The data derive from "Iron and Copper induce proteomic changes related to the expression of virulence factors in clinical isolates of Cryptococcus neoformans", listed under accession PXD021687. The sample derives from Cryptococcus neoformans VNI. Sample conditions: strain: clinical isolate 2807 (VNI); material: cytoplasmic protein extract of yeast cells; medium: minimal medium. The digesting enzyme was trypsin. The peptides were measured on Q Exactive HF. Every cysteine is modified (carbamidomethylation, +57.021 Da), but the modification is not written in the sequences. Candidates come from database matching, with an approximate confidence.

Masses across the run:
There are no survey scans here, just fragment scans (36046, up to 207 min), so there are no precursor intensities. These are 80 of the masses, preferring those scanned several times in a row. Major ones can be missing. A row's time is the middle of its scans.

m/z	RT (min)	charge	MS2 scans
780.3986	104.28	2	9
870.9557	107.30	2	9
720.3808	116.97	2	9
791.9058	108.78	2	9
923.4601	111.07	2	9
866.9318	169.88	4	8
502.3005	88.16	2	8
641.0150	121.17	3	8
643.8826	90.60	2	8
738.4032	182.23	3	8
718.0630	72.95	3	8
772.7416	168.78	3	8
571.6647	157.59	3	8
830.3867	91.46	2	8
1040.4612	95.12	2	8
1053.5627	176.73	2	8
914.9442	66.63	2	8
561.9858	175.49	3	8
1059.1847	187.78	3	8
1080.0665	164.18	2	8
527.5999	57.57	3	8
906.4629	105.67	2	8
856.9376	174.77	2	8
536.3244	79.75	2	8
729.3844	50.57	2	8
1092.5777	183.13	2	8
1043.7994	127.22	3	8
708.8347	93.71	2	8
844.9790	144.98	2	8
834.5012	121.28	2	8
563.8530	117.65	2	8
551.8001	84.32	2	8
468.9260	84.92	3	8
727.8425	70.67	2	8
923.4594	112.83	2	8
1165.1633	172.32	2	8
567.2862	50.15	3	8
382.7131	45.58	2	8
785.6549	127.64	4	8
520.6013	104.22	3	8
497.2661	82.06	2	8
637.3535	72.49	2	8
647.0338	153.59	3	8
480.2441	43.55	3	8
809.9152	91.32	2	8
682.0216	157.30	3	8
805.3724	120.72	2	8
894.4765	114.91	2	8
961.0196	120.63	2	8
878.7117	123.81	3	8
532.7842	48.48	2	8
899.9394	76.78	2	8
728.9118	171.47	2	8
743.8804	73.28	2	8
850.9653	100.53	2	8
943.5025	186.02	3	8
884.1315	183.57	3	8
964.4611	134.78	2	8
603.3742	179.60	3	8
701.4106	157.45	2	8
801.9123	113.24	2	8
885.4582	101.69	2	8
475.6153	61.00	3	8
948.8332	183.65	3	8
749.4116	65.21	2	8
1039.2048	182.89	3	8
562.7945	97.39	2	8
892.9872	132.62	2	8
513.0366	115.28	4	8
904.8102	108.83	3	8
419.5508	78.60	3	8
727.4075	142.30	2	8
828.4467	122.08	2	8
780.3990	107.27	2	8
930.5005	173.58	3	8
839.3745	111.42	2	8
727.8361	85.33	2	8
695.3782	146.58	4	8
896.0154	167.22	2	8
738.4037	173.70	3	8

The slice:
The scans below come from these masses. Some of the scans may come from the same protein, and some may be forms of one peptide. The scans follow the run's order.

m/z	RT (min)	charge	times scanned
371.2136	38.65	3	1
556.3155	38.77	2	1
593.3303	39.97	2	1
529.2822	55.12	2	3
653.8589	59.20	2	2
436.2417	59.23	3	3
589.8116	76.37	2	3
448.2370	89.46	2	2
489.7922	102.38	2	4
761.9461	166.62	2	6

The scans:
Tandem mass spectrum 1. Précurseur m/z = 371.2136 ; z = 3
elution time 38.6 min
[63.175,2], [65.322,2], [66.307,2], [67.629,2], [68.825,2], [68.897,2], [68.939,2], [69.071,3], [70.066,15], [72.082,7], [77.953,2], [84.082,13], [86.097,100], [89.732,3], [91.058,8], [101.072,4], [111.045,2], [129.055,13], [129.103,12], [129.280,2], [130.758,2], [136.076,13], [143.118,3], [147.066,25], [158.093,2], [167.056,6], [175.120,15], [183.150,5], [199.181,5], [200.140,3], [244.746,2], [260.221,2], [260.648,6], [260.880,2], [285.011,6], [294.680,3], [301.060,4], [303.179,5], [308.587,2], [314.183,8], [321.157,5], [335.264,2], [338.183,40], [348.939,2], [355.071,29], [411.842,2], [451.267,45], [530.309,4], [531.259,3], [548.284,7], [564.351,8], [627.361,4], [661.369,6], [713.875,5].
Marked peaks: 84.082: K-NH3 immonium; 86.097: L/I immonium; 101.072: Q immonium; 136.076: Y immonium; 158.093: y1-NH3; 175.120: y1; 200.140: b2; 314.183: KQG internal; 321.157: y2-NH3; 338.183: y2; 451.267: y3; 531.259: b5-NH3; 548.284: b5; 564.351: y4; 661.369: b6
Possible sequences: {"AKQGYLIYR": "very strong"}

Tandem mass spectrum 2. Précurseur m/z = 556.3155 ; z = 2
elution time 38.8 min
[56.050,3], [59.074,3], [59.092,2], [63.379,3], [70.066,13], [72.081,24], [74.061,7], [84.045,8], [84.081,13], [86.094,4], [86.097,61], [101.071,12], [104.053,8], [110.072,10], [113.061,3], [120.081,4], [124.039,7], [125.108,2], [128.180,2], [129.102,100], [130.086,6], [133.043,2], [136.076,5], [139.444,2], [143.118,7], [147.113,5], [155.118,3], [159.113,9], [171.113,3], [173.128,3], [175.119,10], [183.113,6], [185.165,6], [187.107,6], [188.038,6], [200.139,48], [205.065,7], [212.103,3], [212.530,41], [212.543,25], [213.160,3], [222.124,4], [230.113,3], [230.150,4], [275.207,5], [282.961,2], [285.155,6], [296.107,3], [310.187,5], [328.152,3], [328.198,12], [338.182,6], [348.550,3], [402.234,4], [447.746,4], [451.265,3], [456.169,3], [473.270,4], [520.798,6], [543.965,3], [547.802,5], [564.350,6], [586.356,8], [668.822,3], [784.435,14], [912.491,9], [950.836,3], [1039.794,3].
Same neutral mass as scan 1, in a different charge state and at about the same time. Recurring here: that scan's b2, y1, y2, y3 and y4.
Marked peaks: 84.045: Q-NH3 immonium; 84.081: K-NH3 immonium; 86.097: L/I immonium; 101.071: Q immonium; 136.076: Y immonium; 175.119: y1; 183.113: b2-NH3; 200.139: b2; 310.187: b3-H2O; 328.198: b3; 338.182: y2; 451.265: y3; 520.798: y8²⁺; 547.802: parent-NH3²⁺; 564.350: y4; 784.435: y6; 912.491: y7
Possible sequences: {"AKQGYLIYR": "very strong"}

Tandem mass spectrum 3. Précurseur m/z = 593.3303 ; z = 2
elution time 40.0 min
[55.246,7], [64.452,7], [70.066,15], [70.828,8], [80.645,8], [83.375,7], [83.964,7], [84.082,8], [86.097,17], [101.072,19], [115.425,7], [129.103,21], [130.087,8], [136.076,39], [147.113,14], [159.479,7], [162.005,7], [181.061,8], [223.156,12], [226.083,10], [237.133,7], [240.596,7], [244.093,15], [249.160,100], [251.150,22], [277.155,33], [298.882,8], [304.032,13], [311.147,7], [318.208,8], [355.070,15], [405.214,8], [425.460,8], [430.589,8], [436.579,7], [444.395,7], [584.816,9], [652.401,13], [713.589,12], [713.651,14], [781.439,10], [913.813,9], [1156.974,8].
Marked peaks: 84.082: K-NH3 immonium; 86.097: L/I immonium; 101.072: Q immonium; 129.103: y1-H2O; 130.087: y1-NH3; 136.076: Y immonium; 147.113: y1; 249.160: a2; 277.155: b2; 405.214: b3; 584.816: parent-NH3²⁺; 652.401: y5; 781.439: y6
Possible sequences: {"YLQELYTKK": "very strong"}

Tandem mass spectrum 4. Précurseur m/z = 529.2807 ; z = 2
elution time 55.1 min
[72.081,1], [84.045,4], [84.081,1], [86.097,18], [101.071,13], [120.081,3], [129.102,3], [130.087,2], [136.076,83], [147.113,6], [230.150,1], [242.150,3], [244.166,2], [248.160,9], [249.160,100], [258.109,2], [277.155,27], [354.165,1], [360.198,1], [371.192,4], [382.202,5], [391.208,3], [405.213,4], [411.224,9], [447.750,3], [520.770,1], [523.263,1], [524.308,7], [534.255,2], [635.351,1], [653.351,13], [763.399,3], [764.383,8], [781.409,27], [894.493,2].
Against scan 3, the neutral mass is about 128.10 Da lighter. The peaks in common include that scan's b2, b3 and y1. Moved by the same mass: scan 3's y5 to 524.308 (y4 here), y6 to 653.351 (y5 here).
Marked peaks: 84.045: E-H2O immonium; 84.081: K-NH3 immonium; 86.097: L/I immonium; 101.071: Q immonium; 129.102: y1-H2O; 130.087: y1-NH3; 136.076: Y immonium; 147.113: y1; 230.150: y2-H2O; 242.150: LQ internal; 248.160: y2; 249.160: a2; 258.109: QE internal; 277.155: b2; 371.192: LQE internal; 382.202: y6-H2O²⁺; 391.208: y6²⁺; 405.213: b3; 411.224: y3; 447.750: y7²⁺; 520.770: parent-NH3²⁺; 524.308: y4; 534.255: b4; 653.351: y5; 763.399: y6-H2O; 764.383: y6-NH3; 781.409: y6; 894.493: y7
Possible sequences: {"YLQELYTK": "very strong"}

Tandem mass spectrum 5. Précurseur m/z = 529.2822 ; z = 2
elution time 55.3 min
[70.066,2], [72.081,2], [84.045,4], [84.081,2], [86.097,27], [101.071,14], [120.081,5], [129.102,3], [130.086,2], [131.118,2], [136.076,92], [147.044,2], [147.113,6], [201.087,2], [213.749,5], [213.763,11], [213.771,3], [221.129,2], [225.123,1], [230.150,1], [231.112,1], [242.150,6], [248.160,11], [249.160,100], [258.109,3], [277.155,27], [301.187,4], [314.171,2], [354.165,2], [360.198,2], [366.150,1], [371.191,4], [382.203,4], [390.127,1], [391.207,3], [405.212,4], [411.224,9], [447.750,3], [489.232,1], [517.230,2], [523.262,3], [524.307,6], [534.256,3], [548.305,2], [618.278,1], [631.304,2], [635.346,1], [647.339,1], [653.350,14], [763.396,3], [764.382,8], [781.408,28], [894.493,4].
Same precursor as scan 4 and at about the same time. The peaks in common include that scan's y2, y3, y4, y5, y6, y6²⁺, y7 and y7²⁺.
Marked peaks: 84.045: E-H2O immonium; 84.081: K-NH3 immonium; 86.097: L/I immonium; 101.071: Q immonium; 129.102: y1-H2O; 130.086: y1-NH3; 136.076: Y immonium; 147.113: y1; 230.150: y2-H2O; 242.150: LQ internal; 248.160: y2; 249.160: a2; 258.109: QE internal; 277.155: b2; 371.191: LQE internal; 382.203: y6-H2O²⁺; 391.207: y6²⁺; 405.212: b3; 411.224: y3; 447.750: y7²⁺; 517.230: b4-NH3; 524.307: y4; 534.256: b4; 635.346: y5-H2O; 647.339: b5; 653.350: y5; 763.396: y6-H2O; 764.382: y6-NH3; 781.408: y6; 894.493: y7
Possible sequences: {"YLQELYTK": "very strong"}

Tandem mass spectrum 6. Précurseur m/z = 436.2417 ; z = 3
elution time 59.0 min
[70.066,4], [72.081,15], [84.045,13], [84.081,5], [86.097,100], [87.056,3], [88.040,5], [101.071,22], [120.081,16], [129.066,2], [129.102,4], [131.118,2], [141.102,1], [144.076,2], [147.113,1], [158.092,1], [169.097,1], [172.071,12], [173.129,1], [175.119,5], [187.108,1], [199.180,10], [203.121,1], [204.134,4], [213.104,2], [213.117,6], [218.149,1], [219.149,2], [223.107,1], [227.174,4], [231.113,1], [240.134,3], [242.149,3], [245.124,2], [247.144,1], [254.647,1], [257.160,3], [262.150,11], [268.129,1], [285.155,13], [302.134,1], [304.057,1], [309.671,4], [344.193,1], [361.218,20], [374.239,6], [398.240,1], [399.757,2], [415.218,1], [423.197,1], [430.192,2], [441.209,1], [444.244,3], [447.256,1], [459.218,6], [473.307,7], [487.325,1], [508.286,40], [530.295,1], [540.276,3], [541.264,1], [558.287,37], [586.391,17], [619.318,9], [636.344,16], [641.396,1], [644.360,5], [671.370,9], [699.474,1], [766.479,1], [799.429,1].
Marked peaks: 72.081: V immonium; 84.045: Q-NH3 immonium; 84.081: K-NH3 immonium; 86.097: L/I immonium; 88.040: D immonium; 101.071: Q immonium; 120.081: b2-H2O²⁺; 158.092: y1-NH3; 169.097: VS-H2O internal; 175.119: y1; 187.108: VS internal; 219.149: FV-CO internal; 240.134: b2-NH3; 242.149: LQ internal; 245.124: y2-NH3; 247.144: FV internal; 254.647: y4²⁺; 257.160: b2; 262.150: y2; 302.134: SDV internal; 309.671: y5-H2O²⁺; 344.193: b3; 361.218: y3; 415.218: SDVL internal; 430.192: QSDV internal; 441.209: b4-H2O; 459.218: b4; 508.286: y4; 530.295: a5; 540.276: b5-H2O; 541.264: b5-NH3; 558.287: b5; 619.318: y5-NH3; 636.344: y5; 671.370: b6; 799.429: b7
Possible sequences: {"KQSDVLQFVSR": "very strong"}
Looks chimeric with: NGIIVGIGK (2+, m/z 435.77): 147.113: y1; 172.071: b2; 204.134: y2; 285.155: b3; 374.239: y4; 398.240: b4; 473.307: y5; 586.391: y6; 699.474: y7

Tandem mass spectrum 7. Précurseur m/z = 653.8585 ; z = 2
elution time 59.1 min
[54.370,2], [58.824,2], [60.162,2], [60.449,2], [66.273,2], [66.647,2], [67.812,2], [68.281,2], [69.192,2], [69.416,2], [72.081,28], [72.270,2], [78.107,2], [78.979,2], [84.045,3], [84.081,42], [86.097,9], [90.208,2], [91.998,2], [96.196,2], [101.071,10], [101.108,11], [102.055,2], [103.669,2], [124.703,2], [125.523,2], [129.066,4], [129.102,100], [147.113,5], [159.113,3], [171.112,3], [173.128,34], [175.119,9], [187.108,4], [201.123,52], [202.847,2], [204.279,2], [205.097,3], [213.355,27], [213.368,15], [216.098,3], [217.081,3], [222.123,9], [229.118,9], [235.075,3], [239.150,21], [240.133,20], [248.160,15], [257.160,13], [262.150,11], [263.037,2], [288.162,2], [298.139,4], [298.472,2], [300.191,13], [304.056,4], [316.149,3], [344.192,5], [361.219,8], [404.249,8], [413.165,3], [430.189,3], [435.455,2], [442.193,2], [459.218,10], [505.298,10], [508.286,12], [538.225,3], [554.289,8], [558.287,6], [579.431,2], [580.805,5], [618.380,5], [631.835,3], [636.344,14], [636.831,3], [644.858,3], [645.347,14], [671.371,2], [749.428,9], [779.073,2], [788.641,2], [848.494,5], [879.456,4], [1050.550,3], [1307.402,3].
Same neutral mass as scan 6, at another charge and at about the same time. Recurring here: scan 6's b4, b5, b6, y1, y2, y3, y4 and y5.
Marked peaks: 72.081: V immonium; 84.045: Q-NH3 immonium; 84.081: K-NH3 immonium; 86.097: L/I immonium; 101.071: Q immonium; 101.108: a1; 175.119: y1; 239.150: b2-H2O; 240.133: b2-NH3; 257.160: b2; 262.150: y2; 344.192: b3; 361.219: y3; 430.189: QSDV internal; 442.193: b4-NH3; 459.218: b4; 508.286: y4; 558.287: b5; 580.805: y10-H2O²⁺; 636.344: y5; 644.858: parent-H2O²⁺; 645.347: parent-NH3²⁺; 671.371: b6; 749.428: y6; 848.494: y7; 1050.550: y9
Possible sequences: {"KQSDVLQFVSR": "very strong"}
Looks chimeric with: SLVENM[Oxidation]ITGVTK (2+, m/z 654.35): 147.113: y1; 201.123: b2; 248.160: y2; 300.191: b3; 404.249: y4; 505.298: y5; 618.380: y6; 879.456: y8

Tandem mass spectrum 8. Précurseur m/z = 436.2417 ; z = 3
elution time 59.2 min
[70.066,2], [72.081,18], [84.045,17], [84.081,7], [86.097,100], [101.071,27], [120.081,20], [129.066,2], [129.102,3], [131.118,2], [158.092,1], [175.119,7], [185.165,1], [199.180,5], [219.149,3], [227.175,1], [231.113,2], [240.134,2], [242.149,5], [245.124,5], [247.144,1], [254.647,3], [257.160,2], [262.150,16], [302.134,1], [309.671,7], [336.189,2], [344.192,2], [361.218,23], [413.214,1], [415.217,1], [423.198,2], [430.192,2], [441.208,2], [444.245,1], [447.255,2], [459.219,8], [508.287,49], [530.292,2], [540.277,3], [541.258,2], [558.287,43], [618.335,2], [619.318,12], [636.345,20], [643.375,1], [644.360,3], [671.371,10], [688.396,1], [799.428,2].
The same precursor as scan 6 and at about the same time. Recurring here: scan 6's b6, b7, y1, y2, y3, y4, y4²⁺ and y5.
Marked peaks: 72.081: V immonium; 84.045: Q-NH3 immonium; 84.081: K-NH3 immonium; 86.097: L/I immonium; 101.071: Q immonium; 120.081: b2-H2O²⁺; 158.092: y1-NH3; 175.119: y1; 219.149: FV-CO internal; 240.134: b2-NH3; 242.149: LQ internal; 245.124: y2-NH3; 247.144: FV internal; 254.647: y4²⁺; 257.160: b2; 262.150: y2; 302.134: SDV internal; 309.671: y5-H2O²⁺; 336.189: b6²⁺; 344.192: b3; 361.218: y3; 415.217: SDVL internal; 430.192: QSDV internal; 441.208: b4-H2O; 459.219: b4; 508.287: y4; 530.292: a5; 540.277: b5-H2O; 541.258: b5-NH3; 558.287: b5; 618.335: y5-H2O; 619.318: y5-NH3; 636.345: y5; 643.375: a6; 671.371: b6; 799.428: b7
Possible sequences: {"KQSDVLQFVSR": "very strong"}

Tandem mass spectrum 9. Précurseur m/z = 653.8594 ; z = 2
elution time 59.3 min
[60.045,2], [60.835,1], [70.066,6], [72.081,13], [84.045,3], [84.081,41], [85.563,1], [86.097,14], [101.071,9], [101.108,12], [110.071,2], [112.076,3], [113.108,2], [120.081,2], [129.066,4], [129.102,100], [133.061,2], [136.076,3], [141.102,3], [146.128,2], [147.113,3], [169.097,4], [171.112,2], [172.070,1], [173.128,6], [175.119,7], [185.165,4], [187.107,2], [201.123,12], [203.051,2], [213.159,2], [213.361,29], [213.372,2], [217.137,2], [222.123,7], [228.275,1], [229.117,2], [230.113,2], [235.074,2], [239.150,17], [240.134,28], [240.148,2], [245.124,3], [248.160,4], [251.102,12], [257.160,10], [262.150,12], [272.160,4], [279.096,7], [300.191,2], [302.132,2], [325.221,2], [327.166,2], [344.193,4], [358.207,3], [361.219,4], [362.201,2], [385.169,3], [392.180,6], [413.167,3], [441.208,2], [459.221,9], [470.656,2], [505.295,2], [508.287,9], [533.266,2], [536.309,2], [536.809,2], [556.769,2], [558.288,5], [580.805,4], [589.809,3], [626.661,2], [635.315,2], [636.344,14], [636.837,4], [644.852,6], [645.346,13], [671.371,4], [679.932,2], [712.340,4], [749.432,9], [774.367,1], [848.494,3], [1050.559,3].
The same neutral mass as scan 6, at another charge and at about the same time. Recurring here: scan 6's b4, b5, b6, y1, y2, y3, y4 and y5.
Marked peaks: 60.045: S immonium; 72.081: V immonium; 84.045: Q-NH3 immonium; 84.081: K-NH3 immonium; 86.097: L/I immonium; 101.071: Q immonium; 101.108: a1; 120.081: F immonium; 175.119: y1; 239.150: b2-H2O; 240.134: b2-NH3; 245.124: y2-NH3; 257.160: b2; 262.150: y2; 302.132: SDV internal; 327.166: b3-NH3; 344.193: b3; 361.219: y3; 441.208: b4-H2O; 459.221: b4; 508.287: y4; 558.288: b5; 580.805: y10-H2O²⁺; 589.809: y10²⁺; 636.344: y5; 644.852: parent-H2O²⁺; 645.346: parent-NH3²⁺; 671.371: b6; 749.432: y6; 848.494: y7; 1050.559: y9
Possible sequences: {"KQSDVLQFVSR": "very strong"}

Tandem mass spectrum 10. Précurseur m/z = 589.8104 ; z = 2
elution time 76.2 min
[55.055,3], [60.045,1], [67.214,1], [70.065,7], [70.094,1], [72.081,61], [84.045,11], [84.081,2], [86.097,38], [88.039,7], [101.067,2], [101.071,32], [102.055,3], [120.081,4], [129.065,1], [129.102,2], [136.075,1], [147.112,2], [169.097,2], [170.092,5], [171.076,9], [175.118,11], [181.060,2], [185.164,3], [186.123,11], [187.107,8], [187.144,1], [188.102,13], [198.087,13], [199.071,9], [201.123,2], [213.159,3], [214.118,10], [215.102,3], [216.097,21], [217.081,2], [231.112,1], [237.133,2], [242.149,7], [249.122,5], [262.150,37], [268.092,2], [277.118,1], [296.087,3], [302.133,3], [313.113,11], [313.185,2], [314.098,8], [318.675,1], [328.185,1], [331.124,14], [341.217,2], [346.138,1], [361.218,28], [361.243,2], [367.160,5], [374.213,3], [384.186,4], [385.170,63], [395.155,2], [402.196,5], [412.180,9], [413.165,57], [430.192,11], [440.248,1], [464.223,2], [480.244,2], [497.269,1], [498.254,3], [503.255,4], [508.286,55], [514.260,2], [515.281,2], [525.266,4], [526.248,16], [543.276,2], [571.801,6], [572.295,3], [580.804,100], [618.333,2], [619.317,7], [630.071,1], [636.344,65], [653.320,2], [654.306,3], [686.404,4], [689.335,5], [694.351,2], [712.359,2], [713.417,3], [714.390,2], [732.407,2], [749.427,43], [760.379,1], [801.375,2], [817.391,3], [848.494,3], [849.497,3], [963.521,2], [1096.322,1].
Against scan 7, this peptide measures about 128.10 Da lighter. The peaks in common include that scan's y1, y2, y3, y4, y5, y6 and y7. Shifted by that mass: that scan's b3 to 216.097 (b2 here), b4 to 331.124 (b3 here), b5 to 430.192 (b4 here), b6 to 543.276 (b5 here).
Marked peaks: 60.045: S immonium; 72.081: V immonium; 84.045: Q-NH3 immonium; 86.097: L/I immonium; 88.039: D immonium; 101.071: a1; 120.081: F immonium; 169.097: VS-H2O internal; 175.118: y1; 185.164: VL-CO internal; 187.107: VS internal; 188.102: a2; 198.087: b2-H2O; 199.071: b2-NH3; 213.159: VL internal; 215.102: DV internal; 216.097: b2; 242.149: LQ internal; 262.150: y2; 302.133: SDV internal; 313.113: b3-H2O; 314.098: b3-NH3; 318.675: y5²⁺; 328.185: DVL internal; 331.124: b3; 341.217: VLQ internal; 361.218: y3; 402.196: a4; 412.180: b4-H2O; 413.165: b4-NH3; 430.192: b4; 508.286: y4; 515.281: a5; 525.266: b5-H2O; 526.248: b5-NH3; 543.276: b5; 580.804: parent-H2O²⁺; 618.333: y5-H2O; 619.317: y5-NH3; 636.344: y5; 653.320: b6-H2O; 654.306: b6-NH3; 732.407: y6-NH3; 749.427: y6; 801.375: b7-NH3; 848.494: y7; 849.497: y7 isotope; 963.521: y8
Possible sequences: {"QSDVLQFVSR": "very strong"}

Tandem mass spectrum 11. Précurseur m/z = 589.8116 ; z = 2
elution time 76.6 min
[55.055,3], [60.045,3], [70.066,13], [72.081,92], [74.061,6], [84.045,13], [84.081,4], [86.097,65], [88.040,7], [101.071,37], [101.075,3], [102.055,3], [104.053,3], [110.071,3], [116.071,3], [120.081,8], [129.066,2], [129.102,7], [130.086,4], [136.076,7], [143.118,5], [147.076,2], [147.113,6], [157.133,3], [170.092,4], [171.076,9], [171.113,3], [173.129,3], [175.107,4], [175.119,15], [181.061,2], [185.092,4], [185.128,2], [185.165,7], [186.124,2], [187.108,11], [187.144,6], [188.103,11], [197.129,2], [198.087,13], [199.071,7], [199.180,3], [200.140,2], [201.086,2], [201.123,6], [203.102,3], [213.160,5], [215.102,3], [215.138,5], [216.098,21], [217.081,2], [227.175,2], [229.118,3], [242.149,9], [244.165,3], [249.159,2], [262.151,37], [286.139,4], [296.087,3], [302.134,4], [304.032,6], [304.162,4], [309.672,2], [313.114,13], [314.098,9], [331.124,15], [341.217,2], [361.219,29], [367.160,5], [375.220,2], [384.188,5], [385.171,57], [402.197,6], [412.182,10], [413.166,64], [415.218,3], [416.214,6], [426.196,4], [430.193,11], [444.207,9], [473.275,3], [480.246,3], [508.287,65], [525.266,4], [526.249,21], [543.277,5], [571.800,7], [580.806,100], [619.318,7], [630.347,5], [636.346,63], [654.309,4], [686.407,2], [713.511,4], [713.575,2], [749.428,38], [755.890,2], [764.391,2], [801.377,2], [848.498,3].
Same precursor as scan 10 and at about the same time. The peaks in common include that scan's b5, y1, y2, y3, y4, y5, y6 and y7.
Marked peaks: 60.045: S immonium; 72.081: V immonium; 84.045: Q-NH3 immonium; 86.097: L/I immonium; 88.040: D immonium; 101.071: a1; 120.081: F immonium; 175.119: y1; 185.165: VL-CO internal; 187.108: VS internal; 188.103: a2; 198.087: b2-H2O; 199.071: b2-NH3; 213.160: VL internal; 215.102: DV internal; 216.098: b2; 242.149: LQ internal; 262.151: y2; 302.134: SDV internal; 309.672: y5-H2O²⁺; 313.114: b3-H2O; 314.098: b3-NH3; 331.124: b3; 341.217: VLQ internal; 361.219: y3; 375.220: y6²⁺; 402.197: a4; 412.182: b4-H2O; 413.166: b4-NH3; 415.218: SDVL internal; 430.193: b4; 508.287: y4; 525.266: b5-H2O; 526.249: b5-NH3; 543.277: b5; 580.806: parent-H2O²⁺; 619.318: y5-NH3; 636.346: y5; 654.309: b6-NH3; 749.428: y6; 801.377: b7-NH3; 848.498: y7
Possible sequences: {"QSDVLQFVSR": "very strong"}

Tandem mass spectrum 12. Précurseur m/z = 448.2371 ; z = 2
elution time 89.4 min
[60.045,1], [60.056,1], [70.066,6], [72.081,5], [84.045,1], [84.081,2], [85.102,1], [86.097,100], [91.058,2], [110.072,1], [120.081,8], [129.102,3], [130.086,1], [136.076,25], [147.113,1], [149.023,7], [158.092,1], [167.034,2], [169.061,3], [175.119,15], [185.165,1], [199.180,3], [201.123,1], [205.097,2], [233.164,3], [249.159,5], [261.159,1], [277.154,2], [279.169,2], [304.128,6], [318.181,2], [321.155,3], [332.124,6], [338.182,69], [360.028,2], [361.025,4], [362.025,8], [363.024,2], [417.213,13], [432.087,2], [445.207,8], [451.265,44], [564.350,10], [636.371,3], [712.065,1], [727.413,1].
Compared with scan 2, the neutral mass is about 216.16 Da lighter. Shared peaks include scan 2's y1, y2, y3 and y4.
Marked peaks: 84.045: a1; 86.097: L/I immonium; 136.076: Y immonium; 158.092: y1-NH3; 169.061: b2; 175.119: y1; 249.159: YL-CO internal; 277.154: YL internal; 304.128: a3; 321.155: y2-NH3; 332.124: b3; 338.182: y2; 417.213: a4; 445.207: b4; 451.265: y3; 564.350: y4; 727.413: y5
Possible sequences: {"[Gln->pyro-Glu]-QGYLIYR": "very strong"}

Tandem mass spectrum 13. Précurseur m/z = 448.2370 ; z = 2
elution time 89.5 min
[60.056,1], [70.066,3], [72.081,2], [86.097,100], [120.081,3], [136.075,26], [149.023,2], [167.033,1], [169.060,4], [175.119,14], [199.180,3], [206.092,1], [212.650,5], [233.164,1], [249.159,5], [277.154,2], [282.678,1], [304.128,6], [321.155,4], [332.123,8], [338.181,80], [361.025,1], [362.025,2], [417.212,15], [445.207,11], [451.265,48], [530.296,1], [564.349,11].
Same precursor as scan 12 and at about the same time. Shared peaks include scan 12's b2, b3, b4, y1, y2, y3 and y4.
Marked peaks: 86.097: L/I immonium; 136.075: Y immonium; 169.060: b2; 175.119: y1; 249.159: YL-CO internal; 277.154: YL internal; 282.678: y4²⁺; 304.128: a3; 321.155: y2-NH3; 332.123: b3; 338.181: y2; 417.212: a4; 445.207: b4; 451.265: y3; 564.349: y4
Possible sequences: {"[Gln->pyro-Glu]-QGYLIYR": "very strong"}

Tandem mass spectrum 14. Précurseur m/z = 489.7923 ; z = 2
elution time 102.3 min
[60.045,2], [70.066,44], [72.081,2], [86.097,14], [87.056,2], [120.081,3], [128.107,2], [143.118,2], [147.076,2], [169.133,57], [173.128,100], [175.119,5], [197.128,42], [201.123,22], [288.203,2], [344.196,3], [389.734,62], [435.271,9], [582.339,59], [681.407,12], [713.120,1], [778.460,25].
Marked peaks: nothing assigned
Possible sequences: unknown

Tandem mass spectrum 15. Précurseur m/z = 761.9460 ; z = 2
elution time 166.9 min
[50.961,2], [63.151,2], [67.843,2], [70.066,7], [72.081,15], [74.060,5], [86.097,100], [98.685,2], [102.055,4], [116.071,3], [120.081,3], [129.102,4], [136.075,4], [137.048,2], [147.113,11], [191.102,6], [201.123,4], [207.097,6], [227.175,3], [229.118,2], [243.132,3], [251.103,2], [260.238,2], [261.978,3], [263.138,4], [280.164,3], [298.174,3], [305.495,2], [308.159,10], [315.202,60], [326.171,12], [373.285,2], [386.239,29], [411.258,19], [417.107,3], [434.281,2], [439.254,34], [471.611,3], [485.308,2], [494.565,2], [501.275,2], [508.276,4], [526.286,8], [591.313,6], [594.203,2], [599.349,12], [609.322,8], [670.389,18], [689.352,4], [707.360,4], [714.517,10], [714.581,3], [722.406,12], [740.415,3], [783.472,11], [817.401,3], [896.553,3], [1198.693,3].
Marked peaks: 74.060: a1; 86.097: L/I immonium; 599.349: b6; 670.389: b7
Possible sequences: {"TKGALQAHITQAKR": "weak", "TKGALQAIHTQAKR": "very weak"}
These differ by one swap of neighbours.

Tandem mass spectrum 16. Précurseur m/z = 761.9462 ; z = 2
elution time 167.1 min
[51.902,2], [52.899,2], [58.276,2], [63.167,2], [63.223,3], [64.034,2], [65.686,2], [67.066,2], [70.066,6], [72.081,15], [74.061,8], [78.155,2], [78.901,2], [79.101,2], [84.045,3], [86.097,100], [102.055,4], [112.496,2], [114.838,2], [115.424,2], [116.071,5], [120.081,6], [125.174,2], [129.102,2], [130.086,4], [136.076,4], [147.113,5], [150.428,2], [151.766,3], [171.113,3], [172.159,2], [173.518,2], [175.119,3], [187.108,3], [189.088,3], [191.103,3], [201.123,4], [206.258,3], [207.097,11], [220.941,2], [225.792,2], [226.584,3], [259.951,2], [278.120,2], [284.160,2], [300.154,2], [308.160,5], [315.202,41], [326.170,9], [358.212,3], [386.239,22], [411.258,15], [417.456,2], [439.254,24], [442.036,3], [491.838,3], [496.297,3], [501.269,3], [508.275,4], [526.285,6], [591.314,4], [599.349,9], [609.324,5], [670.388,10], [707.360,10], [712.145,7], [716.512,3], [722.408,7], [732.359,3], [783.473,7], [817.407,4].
Marked peaks: 74.061: a1; 84.045: Q-NH3 immonium; 86.097: L/I immonium; 175.119: y1; 358.212: b4; 599.349: b6; 670.388: b7
Possible sequences: {"TKGALQAHITQAKR": "strong"}

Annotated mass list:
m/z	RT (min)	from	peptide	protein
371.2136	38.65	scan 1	AKQGYLIYR	Ribosomal protein L15 (J9VTA9)
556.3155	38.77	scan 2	AKQGYLIYR	Ribosomal protein L15 (J9VTA9)
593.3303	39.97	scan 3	YLQELYTKK	Ribosomal protein L15 (J9VTA9)
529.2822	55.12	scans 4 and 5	YLQELYTK	Ribosomal protein L15 (J9VTA9)
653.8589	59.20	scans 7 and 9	KQSDVLQFVSR	Ribosomal protein L15 (J9VTA9)
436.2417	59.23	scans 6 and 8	KQSDVLQFVSR	Ribosomal protein L15 (J9VTA9)
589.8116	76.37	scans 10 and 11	QSDVLQFVSR	Ribosomal protein L15 (J9VTA9)
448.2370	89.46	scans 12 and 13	[Gln->pyro-Glu]-QGYLIYR	Ribosomal protein L15 (J9VTA9)
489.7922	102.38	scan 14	unknown	-
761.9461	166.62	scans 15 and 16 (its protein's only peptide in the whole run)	TKGALQAHITQAKR	DRaptor (J9VGK1) (rests on one peptide)

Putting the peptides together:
- Scans 1, 2, 3, 4, 5, 6, 7, 8, 9, 10, 11, 12 and 13: 6 peptides of Ribosomal protein L15 (CNAG_01486, J9VTA9). These scans cover residues 6-24 and 55-63 of its 201 residues.